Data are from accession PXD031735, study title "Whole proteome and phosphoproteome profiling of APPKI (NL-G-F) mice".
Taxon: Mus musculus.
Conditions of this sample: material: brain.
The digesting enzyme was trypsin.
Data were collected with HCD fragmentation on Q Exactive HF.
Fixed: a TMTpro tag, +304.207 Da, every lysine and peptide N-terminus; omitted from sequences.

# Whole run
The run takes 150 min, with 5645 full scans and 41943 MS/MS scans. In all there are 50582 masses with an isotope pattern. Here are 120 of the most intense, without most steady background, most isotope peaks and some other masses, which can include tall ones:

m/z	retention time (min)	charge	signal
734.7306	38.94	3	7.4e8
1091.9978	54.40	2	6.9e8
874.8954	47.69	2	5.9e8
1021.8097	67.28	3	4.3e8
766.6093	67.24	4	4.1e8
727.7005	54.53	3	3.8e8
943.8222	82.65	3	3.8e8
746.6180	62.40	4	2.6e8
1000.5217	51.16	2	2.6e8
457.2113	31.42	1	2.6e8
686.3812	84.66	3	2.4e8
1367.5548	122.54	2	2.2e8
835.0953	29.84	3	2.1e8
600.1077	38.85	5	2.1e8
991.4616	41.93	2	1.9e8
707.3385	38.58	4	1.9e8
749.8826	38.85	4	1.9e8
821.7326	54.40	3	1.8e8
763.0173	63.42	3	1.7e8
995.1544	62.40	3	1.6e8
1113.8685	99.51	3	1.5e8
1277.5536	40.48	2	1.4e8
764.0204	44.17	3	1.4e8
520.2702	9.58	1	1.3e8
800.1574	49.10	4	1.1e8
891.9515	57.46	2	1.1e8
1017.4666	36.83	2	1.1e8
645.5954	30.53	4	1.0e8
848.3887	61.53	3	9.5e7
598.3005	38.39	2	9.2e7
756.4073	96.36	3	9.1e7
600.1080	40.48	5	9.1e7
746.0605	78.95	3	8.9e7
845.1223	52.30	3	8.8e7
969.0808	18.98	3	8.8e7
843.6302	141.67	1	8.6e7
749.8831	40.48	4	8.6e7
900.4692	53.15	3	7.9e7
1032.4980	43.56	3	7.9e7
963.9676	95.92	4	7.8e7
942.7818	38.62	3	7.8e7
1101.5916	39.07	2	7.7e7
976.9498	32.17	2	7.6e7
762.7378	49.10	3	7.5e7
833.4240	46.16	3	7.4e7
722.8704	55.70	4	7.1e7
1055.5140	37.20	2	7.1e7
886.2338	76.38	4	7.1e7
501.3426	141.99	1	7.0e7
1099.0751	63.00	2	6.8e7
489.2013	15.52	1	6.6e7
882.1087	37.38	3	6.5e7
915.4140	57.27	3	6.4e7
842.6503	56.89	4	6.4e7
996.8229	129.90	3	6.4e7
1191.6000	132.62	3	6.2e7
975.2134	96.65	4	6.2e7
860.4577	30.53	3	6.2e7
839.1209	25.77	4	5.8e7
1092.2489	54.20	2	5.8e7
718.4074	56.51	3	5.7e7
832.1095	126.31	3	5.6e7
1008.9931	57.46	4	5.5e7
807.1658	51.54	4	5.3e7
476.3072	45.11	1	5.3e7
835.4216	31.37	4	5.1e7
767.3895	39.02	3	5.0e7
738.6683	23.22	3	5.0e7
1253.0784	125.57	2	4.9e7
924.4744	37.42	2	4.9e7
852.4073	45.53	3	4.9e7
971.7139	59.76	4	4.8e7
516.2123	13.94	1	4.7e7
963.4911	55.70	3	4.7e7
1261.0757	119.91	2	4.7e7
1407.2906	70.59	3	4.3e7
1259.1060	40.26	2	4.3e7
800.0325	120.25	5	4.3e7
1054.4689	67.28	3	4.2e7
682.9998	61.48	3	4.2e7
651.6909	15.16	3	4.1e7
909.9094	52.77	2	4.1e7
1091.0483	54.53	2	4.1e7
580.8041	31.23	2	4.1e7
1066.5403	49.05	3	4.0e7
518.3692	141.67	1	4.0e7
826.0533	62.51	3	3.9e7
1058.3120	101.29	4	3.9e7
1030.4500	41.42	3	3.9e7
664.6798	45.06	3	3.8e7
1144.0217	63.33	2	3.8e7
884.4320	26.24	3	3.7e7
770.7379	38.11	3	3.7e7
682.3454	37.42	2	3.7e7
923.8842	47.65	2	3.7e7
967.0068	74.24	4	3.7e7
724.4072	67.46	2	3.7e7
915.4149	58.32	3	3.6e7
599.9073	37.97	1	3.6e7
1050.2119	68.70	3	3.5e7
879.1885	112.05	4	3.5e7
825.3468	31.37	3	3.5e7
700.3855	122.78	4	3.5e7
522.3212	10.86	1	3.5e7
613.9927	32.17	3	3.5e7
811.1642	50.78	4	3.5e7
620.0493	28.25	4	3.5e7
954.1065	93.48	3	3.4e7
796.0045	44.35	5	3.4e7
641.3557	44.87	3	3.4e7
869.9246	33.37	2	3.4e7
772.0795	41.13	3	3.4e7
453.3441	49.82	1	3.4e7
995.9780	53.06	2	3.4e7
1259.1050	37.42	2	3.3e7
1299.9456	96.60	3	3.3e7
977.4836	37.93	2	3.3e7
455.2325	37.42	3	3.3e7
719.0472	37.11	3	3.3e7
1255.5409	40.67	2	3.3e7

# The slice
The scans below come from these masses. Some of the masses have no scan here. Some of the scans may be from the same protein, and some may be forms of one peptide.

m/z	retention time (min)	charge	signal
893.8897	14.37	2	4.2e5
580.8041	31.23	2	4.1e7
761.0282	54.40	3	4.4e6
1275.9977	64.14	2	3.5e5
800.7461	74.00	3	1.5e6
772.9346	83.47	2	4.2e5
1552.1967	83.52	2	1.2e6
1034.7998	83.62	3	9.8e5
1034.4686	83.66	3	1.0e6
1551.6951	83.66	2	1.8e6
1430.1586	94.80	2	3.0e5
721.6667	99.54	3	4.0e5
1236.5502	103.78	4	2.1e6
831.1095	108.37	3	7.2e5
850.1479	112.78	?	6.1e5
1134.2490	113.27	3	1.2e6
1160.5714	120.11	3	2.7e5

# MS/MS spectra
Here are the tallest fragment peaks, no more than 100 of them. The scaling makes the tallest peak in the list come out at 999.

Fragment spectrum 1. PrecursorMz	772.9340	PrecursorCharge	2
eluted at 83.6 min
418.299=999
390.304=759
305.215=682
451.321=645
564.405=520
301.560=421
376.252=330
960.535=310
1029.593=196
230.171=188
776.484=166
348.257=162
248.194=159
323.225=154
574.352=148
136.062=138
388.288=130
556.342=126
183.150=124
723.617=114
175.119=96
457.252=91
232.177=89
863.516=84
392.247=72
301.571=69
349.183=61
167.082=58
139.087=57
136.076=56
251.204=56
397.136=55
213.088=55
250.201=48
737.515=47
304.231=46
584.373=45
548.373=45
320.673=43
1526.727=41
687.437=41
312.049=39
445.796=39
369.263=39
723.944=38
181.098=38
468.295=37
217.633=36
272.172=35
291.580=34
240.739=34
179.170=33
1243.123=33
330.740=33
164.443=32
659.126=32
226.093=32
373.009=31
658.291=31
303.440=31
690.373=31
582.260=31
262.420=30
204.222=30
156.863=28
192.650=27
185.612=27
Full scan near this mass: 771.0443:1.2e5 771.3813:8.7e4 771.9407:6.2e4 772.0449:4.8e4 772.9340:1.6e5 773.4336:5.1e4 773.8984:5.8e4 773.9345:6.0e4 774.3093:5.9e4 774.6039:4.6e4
Candidates:
1. IPS[Phospho]SPDLK (95%)
What each peak is:
mz,ion
213.088,int(PD)
305.215,intact tag
390.304,a1
418.299,b1
451.321,y1
564.405,y2
584.373,b3-H3PO4
723.944,p-H3PO4++
776.484,y4
863.516,y5
1029.593,y7-H3PO4

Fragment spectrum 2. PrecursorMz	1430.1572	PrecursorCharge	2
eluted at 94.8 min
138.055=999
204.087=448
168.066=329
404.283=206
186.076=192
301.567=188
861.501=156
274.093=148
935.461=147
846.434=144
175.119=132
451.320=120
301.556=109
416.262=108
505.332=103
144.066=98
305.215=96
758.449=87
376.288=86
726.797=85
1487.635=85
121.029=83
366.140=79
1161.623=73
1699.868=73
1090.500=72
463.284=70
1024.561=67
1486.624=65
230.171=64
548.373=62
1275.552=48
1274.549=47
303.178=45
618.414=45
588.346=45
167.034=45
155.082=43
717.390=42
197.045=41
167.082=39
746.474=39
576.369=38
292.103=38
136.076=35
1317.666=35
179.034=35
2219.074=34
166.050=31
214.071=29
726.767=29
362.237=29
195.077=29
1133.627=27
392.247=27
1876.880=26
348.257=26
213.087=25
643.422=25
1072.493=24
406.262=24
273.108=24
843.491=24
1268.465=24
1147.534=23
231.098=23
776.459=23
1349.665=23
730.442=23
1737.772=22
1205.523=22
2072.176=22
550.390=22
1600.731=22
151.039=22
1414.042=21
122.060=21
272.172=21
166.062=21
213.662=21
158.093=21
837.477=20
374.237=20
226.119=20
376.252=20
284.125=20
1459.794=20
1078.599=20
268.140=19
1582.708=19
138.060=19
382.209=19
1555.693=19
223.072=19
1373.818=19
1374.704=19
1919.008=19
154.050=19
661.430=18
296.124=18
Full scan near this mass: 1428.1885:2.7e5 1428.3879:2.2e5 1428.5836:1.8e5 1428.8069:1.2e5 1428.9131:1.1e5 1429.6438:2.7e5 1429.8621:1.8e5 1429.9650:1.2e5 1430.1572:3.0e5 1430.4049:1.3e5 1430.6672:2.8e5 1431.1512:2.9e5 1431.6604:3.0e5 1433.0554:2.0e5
Candidates:
1. VTLQDYHLPDS[Phospho]DEDEETAIQR picked at isotope +1 (99%)
What each peak is:
mz,ion
136.076,immonium Y
158.093,y1-NH3
175.119,y1
303.178,y2
305.215,intact tag
376.288,a1
404.283,b1
416.262,y3
505.332,b2
588.346,y5
618.414,b3
717.390,y6
746.474,b4
843.491,b5-H2O
846.434,y7
861.501,b5
1024.561,b6
1072.493,y9-H2O
1090.500,y9
1133.627,a7
1161.623,b7
1205.523,y10
1274.549,y11-H3PO4
1275.552,y11-H3PO4 isotope
1486.624,y13-H3PO4
1487.635,y13-H3PO4 isotope

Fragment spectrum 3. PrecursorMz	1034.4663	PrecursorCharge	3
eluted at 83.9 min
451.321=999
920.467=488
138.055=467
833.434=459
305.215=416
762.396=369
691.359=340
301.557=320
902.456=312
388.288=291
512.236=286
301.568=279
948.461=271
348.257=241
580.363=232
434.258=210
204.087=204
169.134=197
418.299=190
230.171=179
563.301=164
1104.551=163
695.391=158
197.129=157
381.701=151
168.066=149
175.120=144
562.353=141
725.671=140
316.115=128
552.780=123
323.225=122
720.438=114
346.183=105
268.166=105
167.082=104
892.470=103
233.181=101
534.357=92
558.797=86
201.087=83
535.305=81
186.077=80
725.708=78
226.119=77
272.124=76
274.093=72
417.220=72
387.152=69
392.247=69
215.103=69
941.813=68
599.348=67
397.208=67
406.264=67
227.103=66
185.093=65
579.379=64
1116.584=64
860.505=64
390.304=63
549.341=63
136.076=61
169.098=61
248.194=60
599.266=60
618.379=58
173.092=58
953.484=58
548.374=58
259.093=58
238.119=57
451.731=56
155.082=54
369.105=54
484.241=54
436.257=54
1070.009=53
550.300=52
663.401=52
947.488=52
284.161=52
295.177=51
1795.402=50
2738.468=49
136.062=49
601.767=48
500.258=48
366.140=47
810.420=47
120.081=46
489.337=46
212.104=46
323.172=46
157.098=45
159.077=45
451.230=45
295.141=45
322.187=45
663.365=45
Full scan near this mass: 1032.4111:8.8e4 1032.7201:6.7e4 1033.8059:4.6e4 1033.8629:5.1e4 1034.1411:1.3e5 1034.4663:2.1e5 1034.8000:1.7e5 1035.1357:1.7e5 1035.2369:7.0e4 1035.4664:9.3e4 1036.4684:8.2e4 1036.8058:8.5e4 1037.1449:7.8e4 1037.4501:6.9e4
Candidates:
1. EEQAASPVAEDVGDVGVS[Phospho]S[Phospho]DDEK (98%)
What each peak is:
mz,ion
268.166,int(PVA)
272.124,int(DVG)
284.161,int(SPV)
305.215,intact tag
316.115,int(AED)
387.152,int(DVGD)
397.208,int(PVAE)
406.264,a1
434.258,b1
451.321,y1
512.236,int(PVAED)
535.305,a2
562.353,y2-H2O
563.301,b2
580.363,y2
601.767,y8-H3PO4++
663.365,a3
691.359,b3
695.391,y3
762.396,b4
810.420,y4
833.434,b5
892.470,a6
902.456,b6-H2O
920.467,b6
1116.584,b8

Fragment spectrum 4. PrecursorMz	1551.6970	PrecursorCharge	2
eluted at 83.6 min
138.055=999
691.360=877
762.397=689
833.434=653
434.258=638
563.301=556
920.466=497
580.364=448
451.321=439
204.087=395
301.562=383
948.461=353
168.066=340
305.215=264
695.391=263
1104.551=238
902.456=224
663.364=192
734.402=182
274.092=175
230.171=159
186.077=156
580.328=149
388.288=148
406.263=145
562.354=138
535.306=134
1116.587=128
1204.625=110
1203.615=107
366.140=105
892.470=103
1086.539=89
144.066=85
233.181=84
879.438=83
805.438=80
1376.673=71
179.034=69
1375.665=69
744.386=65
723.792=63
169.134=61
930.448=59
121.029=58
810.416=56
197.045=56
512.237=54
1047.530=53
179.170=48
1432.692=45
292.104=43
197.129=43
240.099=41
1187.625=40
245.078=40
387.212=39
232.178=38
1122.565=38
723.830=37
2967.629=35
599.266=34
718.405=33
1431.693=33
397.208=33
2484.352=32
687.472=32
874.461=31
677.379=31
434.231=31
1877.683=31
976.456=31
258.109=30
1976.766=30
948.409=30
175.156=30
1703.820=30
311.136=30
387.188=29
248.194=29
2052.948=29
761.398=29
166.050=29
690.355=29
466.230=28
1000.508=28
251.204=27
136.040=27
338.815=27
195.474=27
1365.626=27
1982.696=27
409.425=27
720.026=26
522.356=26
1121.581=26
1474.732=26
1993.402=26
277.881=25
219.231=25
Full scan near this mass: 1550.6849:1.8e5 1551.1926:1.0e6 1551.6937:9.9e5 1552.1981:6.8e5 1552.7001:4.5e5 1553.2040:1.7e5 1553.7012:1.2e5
Candidates:
1. EEQAASPVAEDVGDVGVS[Phospho]S[Phospho]DDEK picked at isotope +1 (99%)
What each peak is:
mz,ion
169.134,int(PV-CO)
197.129,int(PV)
240.099,int(EQ-H2O)
245.078,int(ED)
258.109,int(EQ)
305.215,intact tag
397.208,int(PVAE)
406.263,a1
434.258,b1
451.321,y1
512.237,int(PVAED)
535.306,a2
562.354,y2-H2O
563.301,b2
580.364,y2
663.364,a3
677.379,y3-H2O
691.360,b3
695.391,y3
734.402,a4
744.386,b4-H2O
762.397,b4
805.438,a5
810.416,y4
833.434,b5
879.438,y5-H3PO4
892.470,a6
902.456,b6-H2O
920.466,b6
1116.587,b8
1187.625,b9
1431.693,b11
1432.692,b11 isotope

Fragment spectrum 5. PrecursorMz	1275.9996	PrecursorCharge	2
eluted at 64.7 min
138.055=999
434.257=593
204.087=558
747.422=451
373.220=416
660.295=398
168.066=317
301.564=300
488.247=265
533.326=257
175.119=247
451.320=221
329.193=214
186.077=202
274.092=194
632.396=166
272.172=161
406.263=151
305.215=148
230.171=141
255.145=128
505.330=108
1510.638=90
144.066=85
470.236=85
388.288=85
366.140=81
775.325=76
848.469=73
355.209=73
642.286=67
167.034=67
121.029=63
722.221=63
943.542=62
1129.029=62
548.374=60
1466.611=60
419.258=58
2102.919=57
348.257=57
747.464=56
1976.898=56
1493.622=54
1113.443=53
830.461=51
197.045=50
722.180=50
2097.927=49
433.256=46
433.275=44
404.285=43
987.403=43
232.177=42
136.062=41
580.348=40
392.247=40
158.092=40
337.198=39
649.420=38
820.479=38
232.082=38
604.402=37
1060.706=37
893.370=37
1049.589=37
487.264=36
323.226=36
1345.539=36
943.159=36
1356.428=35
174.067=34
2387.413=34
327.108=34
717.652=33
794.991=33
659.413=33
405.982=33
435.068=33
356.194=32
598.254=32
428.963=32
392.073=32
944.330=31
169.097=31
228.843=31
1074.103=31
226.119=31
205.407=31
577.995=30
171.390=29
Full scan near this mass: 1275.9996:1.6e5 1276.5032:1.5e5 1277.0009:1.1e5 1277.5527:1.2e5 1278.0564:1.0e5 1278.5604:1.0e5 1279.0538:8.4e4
Candidates:
1. EVVDTLS[Phospho]NGS[Phospho]ET[Phospho]DGDDTPR (85%)
What each peak is:
mz,ion
158.092,y1-NH3
175.119,y1
255.145,y2-NH3
272.172,y2
305.215,intact tag
355.209,y3-H2O
356.194,y3-NH3
373.220,y3
406.263,a1
434.257,b1
470.236,y4-H2O
488.247,y4
505.330,a2
533.326,b2
604.402,a3
632.396,b3
642.286,y6-H2O
660.295,y6
747.422,b4
775.325,y7
820.479,a5
830.461,b5-H2O
848.469,b5
943.542,b6-H2O
987.403,y9-H3PO4
1466.611,b10

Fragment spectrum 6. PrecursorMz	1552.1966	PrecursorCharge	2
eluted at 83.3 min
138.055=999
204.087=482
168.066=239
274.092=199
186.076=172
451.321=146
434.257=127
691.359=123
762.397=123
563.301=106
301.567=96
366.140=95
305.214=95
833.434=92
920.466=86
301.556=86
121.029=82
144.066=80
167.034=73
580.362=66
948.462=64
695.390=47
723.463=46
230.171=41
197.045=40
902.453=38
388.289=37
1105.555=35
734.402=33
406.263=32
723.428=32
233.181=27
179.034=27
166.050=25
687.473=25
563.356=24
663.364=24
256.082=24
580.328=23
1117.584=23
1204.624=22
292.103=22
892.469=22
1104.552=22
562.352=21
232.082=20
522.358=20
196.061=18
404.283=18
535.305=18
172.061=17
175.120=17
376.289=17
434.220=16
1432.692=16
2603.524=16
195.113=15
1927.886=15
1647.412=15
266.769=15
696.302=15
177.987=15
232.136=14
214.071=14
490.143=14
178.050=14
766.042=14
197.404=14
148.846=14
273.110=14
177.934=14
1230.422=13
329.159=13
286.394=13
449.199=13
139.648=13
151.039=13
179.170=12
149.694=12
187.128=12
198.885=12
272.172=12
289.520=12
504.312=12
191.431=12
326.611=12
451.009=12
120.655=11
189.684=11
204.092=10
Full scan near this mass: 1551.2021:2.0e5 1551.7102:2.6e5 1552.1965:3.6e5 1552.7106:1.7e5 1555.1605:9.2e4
Candidates:
1. EEQAASPVAEDVGDVGVS[Phospho]S[Phospho]DDEK picked at isotope +2 (75%)
2. EEQAAS[Phospho]PVAEDVGDVGVSS[Phospho]DDEK picked at isotope +2 (10%)
3. EEQAAS[Phospho]PVAEDVGDVGVS[Phospho]SDDEK picked at isotope +2 (5%)
The peaks do not settle the modification site.
What each peak is (best match):
mz,ion
305.214,intact tag
406.263,a1
434.257,b1
451.321,y1
535.305,a2
562.352,y2-H2O
563.301,b2
563.356,y2-H2O isotope
580.362,y2
663.364,a3
691.359,b3
695.390,y3
734.402,a4
762.397,b4
833.434,b5
892.469,a6
902.453,b6-H2O
920.466,b6

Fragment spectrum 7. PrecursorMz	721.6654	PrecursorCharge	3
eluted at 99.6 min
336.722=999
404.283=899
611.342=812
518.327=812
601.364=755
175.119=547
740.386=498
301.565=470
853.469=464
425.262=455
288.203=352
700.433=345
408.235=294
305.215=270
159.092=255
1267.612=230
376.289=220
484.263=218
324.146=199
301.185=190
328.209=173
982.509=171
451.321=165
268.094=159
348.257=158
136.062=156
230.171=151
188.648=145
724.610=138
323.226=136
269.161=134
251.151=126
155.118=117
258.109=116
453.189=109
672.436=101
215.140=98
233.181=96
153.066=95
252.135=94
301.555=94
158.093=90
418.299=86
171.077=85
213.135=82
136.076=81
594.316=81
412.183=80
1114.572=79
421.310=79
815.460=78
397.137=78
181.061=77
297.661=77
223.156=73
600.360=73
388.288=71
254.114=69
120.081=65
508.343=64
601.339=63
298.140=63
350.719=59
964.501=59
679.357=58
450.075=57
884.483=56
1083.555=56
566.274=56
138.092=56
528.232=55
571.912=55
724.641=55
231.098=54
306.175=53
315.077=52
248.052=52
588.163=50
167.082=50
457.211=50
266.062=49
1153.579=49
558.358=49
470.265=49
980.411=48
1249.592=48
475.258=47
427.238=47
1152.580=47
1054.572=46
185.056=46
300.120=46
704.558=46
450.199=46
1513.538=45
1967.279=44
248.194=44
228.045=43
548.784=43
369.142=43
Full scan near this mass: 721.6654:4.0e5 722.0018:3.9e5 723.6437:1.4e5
Candidates:
1. VNT[Phospho]VDS[Phospho]TELEWHIR (95%)
What each peak is:
mz,ion
158.093,y1-NH3
159.092,immonium W
175.119,y1
213.135,y3++
223.156,int(HI-CO)
231.098,int(TE)
251.151,int(HI)
288.203,y2
297.661,y4-NH3++
305.215,intact tag
306.175,y4++
324.146,int(WH)
376.289,a1
404.283,b1
408.235,y3-NH3
425.262,y3
427.238,y6++
453.189,int(EWH)
518.327,b2
566.274,int(LEWH)
594.316,y4-NH3
601.364,b3-H3PO4
611.342,y4
700.433,b4-H3PO4
740.386,y5
815.460,b5-H3PO4
853.469,y6
964.501,y7-H2O
982.509,y7
1083.555,y8
1152.580,y9-H3PO4
1153.579,y9-H3PO4 isotope
1267.612,y10-H3PO4

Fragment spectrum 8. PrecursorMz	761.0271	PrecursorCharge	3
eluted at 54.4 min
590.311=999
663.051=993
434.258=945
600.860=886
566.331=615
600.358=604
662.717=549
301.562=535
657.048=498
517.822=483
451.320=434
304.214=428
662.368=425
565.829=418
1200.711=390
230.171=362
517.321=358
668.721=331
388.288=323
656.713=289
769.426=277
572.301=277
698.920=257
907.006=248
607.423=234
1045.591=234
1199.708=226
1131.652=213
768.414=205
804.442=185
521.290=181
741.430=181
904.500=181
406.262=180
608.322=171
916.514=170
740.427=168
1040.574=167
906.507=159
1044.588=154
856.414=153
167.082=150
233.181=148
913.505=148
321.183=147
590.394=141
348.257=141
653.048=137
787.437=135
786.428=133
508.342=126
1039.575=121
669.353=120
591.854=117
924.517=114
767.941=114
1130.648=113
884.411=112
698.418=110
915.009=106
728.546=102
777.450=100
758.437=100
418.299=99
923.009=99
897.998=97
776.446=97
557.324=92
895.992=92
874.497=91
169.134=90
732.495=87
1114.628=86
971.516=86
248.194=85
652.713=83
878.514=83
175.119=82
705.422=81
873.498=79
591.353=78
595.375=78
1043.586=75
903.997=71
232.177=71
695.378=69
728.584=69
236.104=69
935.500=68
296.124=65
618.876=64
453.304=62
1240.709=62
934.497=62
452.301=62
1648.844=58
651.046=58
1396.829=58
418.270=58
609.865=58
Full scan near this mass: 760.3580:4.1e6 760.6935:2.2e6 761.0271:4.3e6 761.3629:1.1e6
Candidates: not identified

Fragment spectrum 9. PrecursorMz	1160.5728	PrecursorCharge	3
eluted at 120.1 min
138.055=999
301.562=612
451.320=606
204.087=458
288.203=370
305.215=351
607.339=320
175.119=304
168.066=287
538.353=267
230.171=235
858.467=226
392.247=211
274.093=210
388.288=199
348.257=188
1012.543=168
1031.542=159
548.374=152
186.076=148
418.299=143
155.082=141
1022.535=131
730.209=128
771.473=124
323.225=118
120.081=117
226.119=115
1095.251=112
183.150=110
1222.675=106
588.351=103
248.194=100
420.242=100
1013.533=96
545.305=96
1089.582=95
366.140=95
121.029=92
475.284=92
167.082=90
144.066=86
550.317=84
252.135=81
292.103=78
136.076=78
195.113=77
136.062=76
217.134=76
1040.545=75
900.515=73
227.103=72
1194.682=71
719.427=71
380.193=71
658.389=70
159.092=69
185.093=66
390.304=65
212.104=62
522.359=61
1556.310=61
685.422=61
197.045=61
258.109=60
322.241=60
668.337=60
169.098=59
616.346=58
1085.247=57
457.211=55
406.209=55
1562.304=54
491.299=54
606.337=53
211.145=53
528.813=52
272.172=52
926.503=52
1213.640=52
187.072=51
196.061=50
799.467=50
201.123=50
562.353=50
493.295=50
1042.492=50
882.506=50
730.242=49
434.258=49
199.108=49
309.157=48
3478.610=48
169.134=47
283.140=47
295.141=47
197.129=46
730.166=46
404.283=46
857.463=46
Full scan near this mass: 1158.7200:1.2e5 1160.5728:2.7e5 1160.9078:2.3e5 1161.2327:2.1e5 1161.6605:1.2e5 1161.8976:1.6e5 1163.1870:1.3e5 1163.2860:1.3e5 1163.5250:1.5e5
Candidates:
1. STGGPPGPGPLPGPQGLSSS[Phospho]SGS[Phospho]RELLGAELR (10%)
2. STGGPPGPGPLPGPQGLS[Phospho]SSSGS[Phospho]RELLGAELR (10%)
3. STGGPPGPGPLPGPQGLSSSS[Phospho]GS[Phospho]RELLGAELR (10%)
4. STGGPPGPGPLPGPQGLSS[Phospho]SSGS[Phospho]RELLGAELR (10%)
The peaks do not settle the modification site.
What each peak is (best match):
mz,ion
175.119,y1
288.203,y2
305.215,intact tag
392.247,b1
475.284,b2-H2O
493.295,b2
528.813,y9++
545.305,y5
550.317,b3
607.339,b4
658.389,y6
771.473,y7
858.467,b7
882.506,y8-H2O
900.515,y8
1012.543,b9
1194.682,a11
1222.675,b11

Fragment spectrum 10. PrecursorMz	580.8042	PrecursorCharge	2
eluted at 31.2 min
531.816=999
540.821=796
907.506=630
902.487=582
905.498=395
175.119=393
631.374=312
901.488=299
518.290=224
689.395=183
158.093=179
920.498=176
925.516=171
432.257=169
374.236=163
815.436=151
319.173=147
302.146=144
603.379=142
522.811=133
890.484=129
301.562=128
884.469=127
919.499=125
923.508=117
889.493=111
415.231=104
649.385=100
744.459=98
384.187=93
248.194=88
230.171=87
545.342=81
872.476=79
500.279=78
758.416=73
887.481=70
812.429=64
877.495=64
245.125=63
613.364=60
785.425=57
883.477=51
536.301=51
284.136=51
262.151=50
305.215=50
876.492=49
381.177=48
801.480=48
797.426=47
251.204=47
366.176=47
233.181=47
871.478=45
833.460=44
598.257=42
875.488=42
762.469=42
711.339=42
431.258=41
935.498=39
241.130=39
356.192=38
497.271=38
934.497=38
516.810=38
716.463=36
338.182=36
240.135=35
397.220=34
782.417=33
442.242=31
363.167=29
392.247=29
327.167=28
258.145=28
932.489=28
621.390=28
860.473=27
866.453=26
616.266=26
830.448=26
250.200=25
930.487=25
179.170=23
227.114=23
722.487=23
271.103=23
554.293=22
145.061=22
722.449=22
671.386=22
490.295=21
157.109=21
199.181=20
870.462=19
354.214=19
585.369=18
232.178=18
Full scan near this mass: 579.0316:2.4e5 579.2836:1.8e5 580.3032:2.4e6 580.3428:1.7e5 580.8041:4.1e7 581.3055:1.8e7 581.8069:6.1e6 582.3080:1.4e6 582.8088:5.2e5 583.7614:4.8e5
Candidates:
1. S[Phospho]GSIIGSR (99%)
What each peak is:
mz,ion
157.109,y1-H2O
158.093,y1-NH3
175.119,y1
240.135,int(GSI-H2O)
245.125,y2-NH3
258.145,int(GSI)
262.151,y2
302.146,y3-NH3
305.215,intact tag
319.173,y3
415.231,y4-NH3
431.258,b2-H3PO4
432.257,y4
518.290,b3-H3PO4
531.816,p-H3PO4++
545.342,y5
598.257,b3-H2O
616.266,b3
631.374,b4-H3PO4
671.386,y7-H2O
689.395,y7
711.339,b4-H2O
744.459,b5-H3PO4
801.480,b6-H3PO4

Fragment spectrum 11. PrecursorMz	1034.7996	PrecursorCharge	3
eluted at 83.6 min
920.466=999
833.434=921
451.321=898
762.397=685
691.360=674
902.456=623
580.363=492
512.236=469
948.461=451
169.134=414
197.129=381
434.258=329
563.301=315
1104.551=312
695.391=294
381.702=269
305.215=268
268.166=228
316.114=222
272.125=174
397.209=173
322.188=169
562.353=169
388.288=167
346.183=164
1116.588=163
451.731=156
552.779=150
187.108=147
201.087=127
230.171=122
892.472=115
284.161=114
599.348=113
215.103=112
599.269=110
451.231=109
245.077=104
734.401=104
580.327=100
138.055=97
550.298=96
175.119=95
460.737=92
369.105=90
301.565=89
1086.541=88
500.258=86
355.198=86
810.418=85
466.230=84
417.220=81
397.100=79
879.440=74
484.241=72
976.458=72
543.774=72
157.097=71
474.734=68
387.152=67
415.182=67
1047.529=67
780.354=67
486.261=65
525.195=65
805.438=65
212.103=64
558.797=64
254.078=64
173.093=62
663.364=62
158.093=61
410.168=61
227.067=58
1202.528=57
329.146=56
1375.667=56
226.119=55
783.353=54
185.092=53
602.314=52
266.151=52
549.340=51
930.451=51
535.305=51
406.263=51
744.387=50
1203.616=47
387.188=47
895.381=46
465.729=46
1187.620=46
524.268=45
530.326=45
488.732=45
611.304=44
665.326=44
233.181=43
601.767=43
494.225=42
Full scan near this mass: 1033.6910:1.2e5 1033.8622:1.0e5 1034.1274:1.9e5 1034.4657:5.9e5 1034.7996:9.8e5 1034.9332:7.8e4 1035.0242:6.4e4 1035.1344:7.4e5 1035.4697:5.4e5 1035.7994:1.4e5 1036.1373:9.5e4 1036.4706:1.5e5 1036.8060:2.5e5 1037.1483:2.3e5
Candidates:
1. EEQAASPVAEDVGDVGVS[Phospho]S[Phospho]DDEK picked at isotope +1 (99%)
What each peak is:
mz,ion
157.097,int(VG)
169.134,int(PV-CO)
173.093,int(AE-CO)
185.092,int(SP)
187.108,int(DV-CO)
197.129,int(PV)
201.087,int(AE)
215.103,int(DV)
227.067,int(ED-H2O)
245.077,int(ED)
266.151,int(SPV-H2O)
268.166,int(PVA)
272.125,int(DVG)
284.161,int(SPV)
305.215,intact tag
316.114,int(AED)
329.146,int(EQA)
355.198,int(ASPV)
387.152,int(DVGD)
397.209,int(PVAE)
406.263,a1
415.182,int(VAED)
434.258,b1
451.321,y1
512.236,int(PVAED)
535.305,a2
562.353,y2-H2O
563.301,b2
580.363,y2
601.767,y8-H3PO4++
611.304,int(PVAEDV)
663.364,a3
691.360,b3
695.391,y3
734.401,a4
744.387,b4-H2O
762.397,b4
805.438,a5
810.418,y4
833.434,b5
879.440,y5-H3PO4
892.472,a6
902.456,b6-H2O
920.466,b6
1116.588,b8
1187.620,b9
1202.528,y8-H3PO4

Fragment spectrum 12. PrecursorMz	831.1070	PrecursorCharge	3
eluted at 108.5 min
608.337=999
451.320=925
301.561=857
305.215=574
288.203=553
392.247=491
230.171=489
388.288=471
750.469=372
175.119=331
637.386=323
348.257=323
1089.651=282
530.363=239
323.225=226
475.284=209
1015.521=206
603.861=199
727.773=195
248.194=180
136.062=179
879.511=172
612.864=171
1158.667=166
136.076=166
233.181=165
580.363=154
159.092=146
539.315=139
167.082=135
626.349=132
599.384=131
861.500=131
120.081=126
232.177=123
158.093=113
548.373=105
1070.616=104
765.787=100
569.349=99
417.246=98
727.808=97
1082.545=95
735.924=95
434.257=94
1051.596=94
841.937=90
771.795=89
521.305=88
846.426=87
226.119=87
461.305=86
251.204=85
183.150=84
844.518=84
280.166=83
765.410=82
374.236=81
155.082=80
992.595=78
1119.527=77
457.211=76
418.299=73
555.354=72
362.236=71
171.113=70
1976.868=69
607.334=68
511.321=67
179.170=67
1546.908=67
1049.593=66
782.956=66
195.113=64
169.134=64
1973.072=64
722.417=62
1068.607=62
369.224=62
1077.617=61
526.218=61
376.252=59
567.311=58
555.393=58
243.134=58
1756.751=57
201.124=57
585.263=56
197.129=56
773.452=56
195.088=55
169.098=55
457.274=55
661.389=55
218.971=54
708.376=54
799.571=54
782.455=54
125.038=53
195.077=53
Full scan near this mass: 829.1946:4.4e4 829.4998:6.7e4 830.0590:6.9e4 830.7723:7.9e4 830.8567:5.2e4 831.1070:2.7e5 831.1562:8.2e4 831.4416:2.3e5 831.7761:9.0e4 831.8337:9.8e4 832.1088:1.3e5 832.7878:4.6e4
Candidates:
1. SFS[Phospho]PKS[Phospho]PLELGEK (99%)
What each peak is:
mz,ion
120.081,immonium F
305.215,intact tag
392.247,b1
451.320,y1
511.321,a2
521.305,b2-H2O
539.315,b2
569.349,b5-H3PO4++
580.363,y2
608.337,b3-H3PO4
637.386,y3
750.469,y4
844.518,y10-H3PO4++
861.500,y5-H2O
879.511,y5
992.595,y6
1089.651,y7
1158.667,y8-H3PO4

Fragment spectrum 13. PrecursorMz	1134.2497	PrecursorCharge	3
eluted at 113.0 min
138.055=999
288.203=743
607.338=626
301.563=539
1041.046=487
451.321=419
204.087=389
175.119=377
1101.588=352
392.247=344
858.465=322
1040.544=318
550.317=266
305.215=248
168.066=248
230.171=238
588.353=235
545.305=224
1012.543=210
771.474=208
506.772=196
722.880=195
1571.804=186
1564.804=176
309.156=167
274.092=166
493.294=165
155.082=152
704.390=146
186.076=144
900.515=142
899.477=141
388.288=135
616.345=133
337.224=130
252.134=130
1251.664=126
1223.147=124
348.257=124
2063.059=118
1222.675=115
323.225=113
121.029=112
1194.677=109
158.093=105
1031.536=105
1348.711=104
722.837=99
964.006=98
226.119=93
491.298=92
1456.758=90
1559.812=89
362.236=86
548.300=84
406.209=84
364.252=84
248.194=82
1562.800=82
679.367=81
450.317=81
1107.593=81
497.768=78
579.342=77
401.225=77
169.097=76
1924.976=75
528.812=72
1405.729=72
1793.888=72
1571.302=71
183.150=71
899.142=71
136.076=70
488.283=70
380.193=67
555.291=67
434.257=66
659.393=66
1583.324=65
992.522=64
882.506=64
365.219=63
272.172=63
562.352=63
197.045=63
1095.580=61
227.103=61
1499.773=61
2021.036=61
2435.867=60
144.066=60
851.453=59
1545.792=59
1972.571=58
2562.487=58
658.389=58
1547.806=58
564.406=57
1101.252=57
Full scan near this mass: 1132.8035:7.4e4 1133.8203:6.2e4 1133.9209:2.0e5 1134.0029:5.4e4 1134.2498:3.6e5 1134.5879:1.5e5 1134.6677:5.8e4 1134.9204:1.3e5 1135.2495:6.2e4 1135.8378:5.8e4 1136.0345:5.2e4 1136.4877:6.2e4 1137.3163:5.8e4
Candidates:
1. STGGPPGPGPLPGPQGLSSSSGS[Phospho]RELLGAELR picked at isotope +1 (25%)
2. STGGPPGPGPLPGPQGLS[Phospho]SSSGSRELLGAELR picked at isotope +1 (20%)
3. STGGPPGPGPLPGPQGLSSS[Phospho]SGSRELLGAELR picked at isotope +1 (20%)
4. STGGPPGPGPLPGPQGLSS[Phospho]SSGSRELLGAELR picked at isotope +1 (20%)
The peaks do not settle the modification site.
What each peak is (best match):
mz,ion
158.093,y1-NH3
175.119,y1
252.134,int(GPP)
288.203,y2
305.215,intact tag
309.156,int(GGPP)
364.252,a1
365.219,int(PGPL)
380.193,int(PGPQ)
392.247,b1
406.209,int(PPGPG)
488.283,y4
493.294,b2
528.812,y9++
545.305,y5
550.317,b3
579.342,a4
607.338,b4
658.389,y6
659.393,y6 isotope
704.390,b5
771.474,y7
858.465,b7
882.506,y8-H2O
900.515,y8
1012.543,b9
1040.544,y21-H3PO4++
1041.046,y21-H3PO4++ isotope
1101.252,p-H3PO4+++
1101.588,p-H3PO4+++ isotope
1194.677,a11
1222.675,b11

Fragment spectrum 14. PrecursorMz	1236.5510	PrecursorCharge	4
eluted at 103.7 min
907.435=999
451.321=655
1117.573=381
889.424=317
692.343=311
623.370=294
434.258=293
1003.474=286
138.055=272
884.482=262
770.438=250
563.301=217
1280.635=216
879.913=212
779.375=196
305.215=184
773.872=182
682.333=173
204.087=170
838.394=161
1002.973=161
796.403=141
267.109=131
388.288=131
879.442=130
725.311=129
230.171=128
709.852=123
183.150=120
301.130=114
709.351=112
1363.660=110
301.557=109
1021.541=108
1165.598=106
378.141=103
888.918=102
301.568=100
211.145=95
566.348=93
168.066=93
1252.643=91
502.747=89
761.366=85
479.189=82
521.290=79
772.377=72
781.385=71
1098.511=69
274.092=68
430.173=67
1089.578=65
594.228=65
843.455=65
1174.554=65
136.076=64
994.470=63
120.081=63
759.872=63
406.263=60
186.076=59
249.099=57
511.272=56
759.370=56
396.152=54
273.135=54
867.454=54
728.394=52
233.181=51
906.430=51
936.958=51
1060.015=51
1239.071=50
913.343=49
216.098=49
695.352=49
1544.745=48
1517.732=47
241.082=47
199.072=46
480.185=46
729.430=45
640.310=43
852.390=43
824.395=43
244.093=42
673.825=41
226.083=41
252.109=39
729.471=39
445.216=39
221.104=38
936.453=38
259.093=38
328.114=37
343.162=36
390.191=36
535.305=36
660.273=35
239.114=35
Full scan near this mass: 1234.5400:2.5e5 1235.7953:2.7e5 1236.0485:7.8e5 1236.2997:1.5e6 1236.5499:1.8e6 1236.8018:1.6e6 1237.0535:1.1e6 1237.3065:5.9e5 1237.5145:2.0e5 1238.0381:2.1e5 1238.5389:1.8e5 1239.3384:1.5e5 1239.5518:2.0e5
Candidates:
1. EEESQPLYHEETIDLGGDEFASEENEPTS[Phospho]EGSHNFGDK picked at isotope +2 (90%)
What each peak is:
mz,ion
120.081,immonium F
136.076,immonium Y
183.150,int(PL-CO)
211.145,int(PL)
216.098,int(SQ)
226.083,int(EN-H2O)
239.114,int(HE-CO)
241.082,int(EE-H2O)
244.093,int(EN)
249.099,int(HE-H2O)
252.109,int(HN)
259.093,int(EE)
267.109,int(HE)
273.135,int(YH-CO)
301.130,int(YH)
305.215,intact tag
343.162,int(DLGG)
378.141,int(HEE-H2O)
396.152,int(HEE)
406.263,a1
430.173,int(YHE)
434.258,b1
451.321,y1
511.272,y6++
535.305,a2
563.301,b2
566.348,y2
623.370,y3
640.310,int(PLYHE)
682.333,y10-H3PO4++
692.343,b3
709.351,b9++
709.852,b9++ isotope
761.366,b4-H2O
770.438,y4
773.872,b10++
779.375,b4
781.385,y12-H3PO4++
838.394,b11++
867.454,y5-NH3
879.442,a5
879.913,b12-H2O++
884.482,y5
888.918,b12++
889.424,b5-H2O
907.435,b5
936.453,b13-H2O++
936.958,b13-H2O++ isotope
1002.973,b14++
1003.474,b14++ isotope
1021.541,y6
1089.578,a7
1117.573,b7
1165.598,y8
1252.643,a8
1280.635,b8
1363.660,y10-H3PO4

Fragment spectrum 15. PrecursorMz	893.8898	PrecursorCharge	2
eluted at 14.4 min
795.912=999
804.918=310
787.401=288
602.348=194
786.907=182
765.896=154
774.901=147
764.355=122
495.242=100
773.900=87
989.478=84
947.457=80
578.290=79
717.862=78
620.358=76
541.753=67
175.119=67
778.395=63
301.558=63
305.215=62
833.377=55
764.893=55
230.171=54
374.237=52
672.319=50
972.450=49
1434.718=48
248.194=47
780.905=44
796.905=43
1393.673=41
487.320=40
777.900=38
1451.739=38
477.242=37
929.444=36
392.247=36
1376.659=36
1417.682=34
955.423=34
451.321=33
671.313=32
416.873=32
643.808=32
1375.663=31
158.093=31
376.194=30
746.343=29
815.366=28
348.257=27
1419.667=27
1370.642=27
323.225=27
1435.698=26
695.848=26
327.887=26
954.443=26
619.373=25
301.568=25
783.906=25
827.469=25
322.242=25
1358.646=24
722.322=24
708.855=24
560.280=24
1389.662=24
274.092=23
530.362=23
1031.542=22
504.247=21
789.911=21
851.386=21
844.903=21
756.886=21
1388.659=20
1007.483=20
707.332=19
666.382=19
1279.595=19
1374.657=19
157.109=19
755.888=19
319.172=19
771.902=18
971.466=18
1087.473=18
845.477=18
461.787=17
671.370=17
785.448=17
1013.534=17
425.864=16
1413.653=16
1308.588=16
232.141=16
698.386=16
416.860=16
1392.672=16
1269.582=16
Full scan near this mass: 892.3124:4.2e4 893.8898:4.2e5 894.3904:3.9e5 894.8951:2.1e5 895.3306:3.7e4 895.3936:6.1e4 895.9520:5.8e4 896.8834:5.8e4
Candidates:
1. S[Phospho]LDS[Phospho]RGETTGSGR (85%)
2. S[Phospho]LDSRGET[Phospho]TGSGR (10%)
The peaks do not settle the modification site.
What each peak is (best match):
mz,ion
157.109,y1-H2O
158.093,y1-NH3
175.119,y1
232.141,y2
305.215,intact tag
319.172,y3
376.194,y4
477.242,y5
487.320,b2-H3PO4
495.242,y10-H3PO4++
560.280,y6-H2O
578.290,y6
602.348,b3-H3PO4
707.332,y7
746.343,y8-H2O
764.355,y8
844.903,p-H3PO4++
989.478,y10-H3PO4

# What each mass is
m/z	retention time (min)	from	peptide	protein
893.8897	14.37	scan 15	S[Phospho]LDS[Phospho]RGETTGSGR (site uncertain)	Agap2
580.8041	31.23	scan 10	S[Phospho]GSIIGSR	Srsf7
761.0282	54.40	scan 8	no label	-
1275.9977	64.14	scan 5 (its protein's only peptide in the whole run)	EVVDTLS[Phospho]NGS[Phospho]ET[Phospho]DGDDTPR	Trappc12 (rests on one peptide)
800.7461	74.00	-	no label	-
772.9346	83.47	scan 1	IPS[Phospho]SPDLK	Kcna2
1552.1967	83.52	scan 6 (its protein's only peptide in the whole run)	EEQAASPVAEDVGDVGVS[Phospho]S[Phospho]DDEK picked at isotope +2 (site uncertain)	Lpin2 (rests on one peptide)
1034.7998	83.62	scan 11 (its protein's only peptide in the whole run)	EEQAASPVAEDVGDVGVS[Phospho]S[Phospho]DDEK picked at isotope +1	Lpin2 (rests on one peptide)
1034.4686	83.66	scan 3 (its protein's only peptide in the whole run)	EEQAASPVAEDVGDVGVS[Phospho]S[Phospho]DDEK	Lpin2 (rests on one peptide)
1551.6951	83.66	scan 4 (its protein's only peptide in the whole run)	EEQAASPVAEDVGDVGVS[Phospho]S[Phospho]DDEK picked at isotope +1	Lpin2 (rests on one peptide)
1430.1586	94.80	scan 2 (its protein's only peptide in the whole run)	VTLQDYHLPDS[Phospho]DEDEETAIQR picked at isotope +1	Zfyve19 (rests on one peptide)
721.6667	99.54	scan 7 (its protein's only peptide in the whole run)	VNT[Phospho]VDS[Phospho]TELEWHIR	Tmem151b (rests on one peptide)
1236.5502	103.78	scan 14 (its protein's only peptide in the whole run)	EEESQPLYHEETIDLGGDEFASEENEPTS[Phospho]EGSHNFGDK picked at isotope +2	Trappc12 (rests on one peptide)
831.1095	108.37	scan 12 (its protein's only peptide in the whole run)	SFS[Phospho]PKS[Phospho]PLELGEK	Nab2 (rests on one peptide)
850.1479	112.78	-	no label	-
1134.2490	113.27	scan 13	STGGPPGPGPLPGPQGLSSSSGS[Phospho]RELLGAELR picked at isotope +1 (only a guess)	Agap2, if the peptide is right
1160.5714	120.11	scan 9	STGGPPGPGPLPGPQGLSSS[Phospho]SGS[Phospho]RELLGAELR (only a guess)	Agap2, if the peptide is right

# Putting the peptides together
- Scans 5 and 14: 2 peptides of Trafficking protein particle complex subunit 12 (Trappc12, Q8K2L8). These scans cover residues 32-69 and 119-137 of its 797 residues.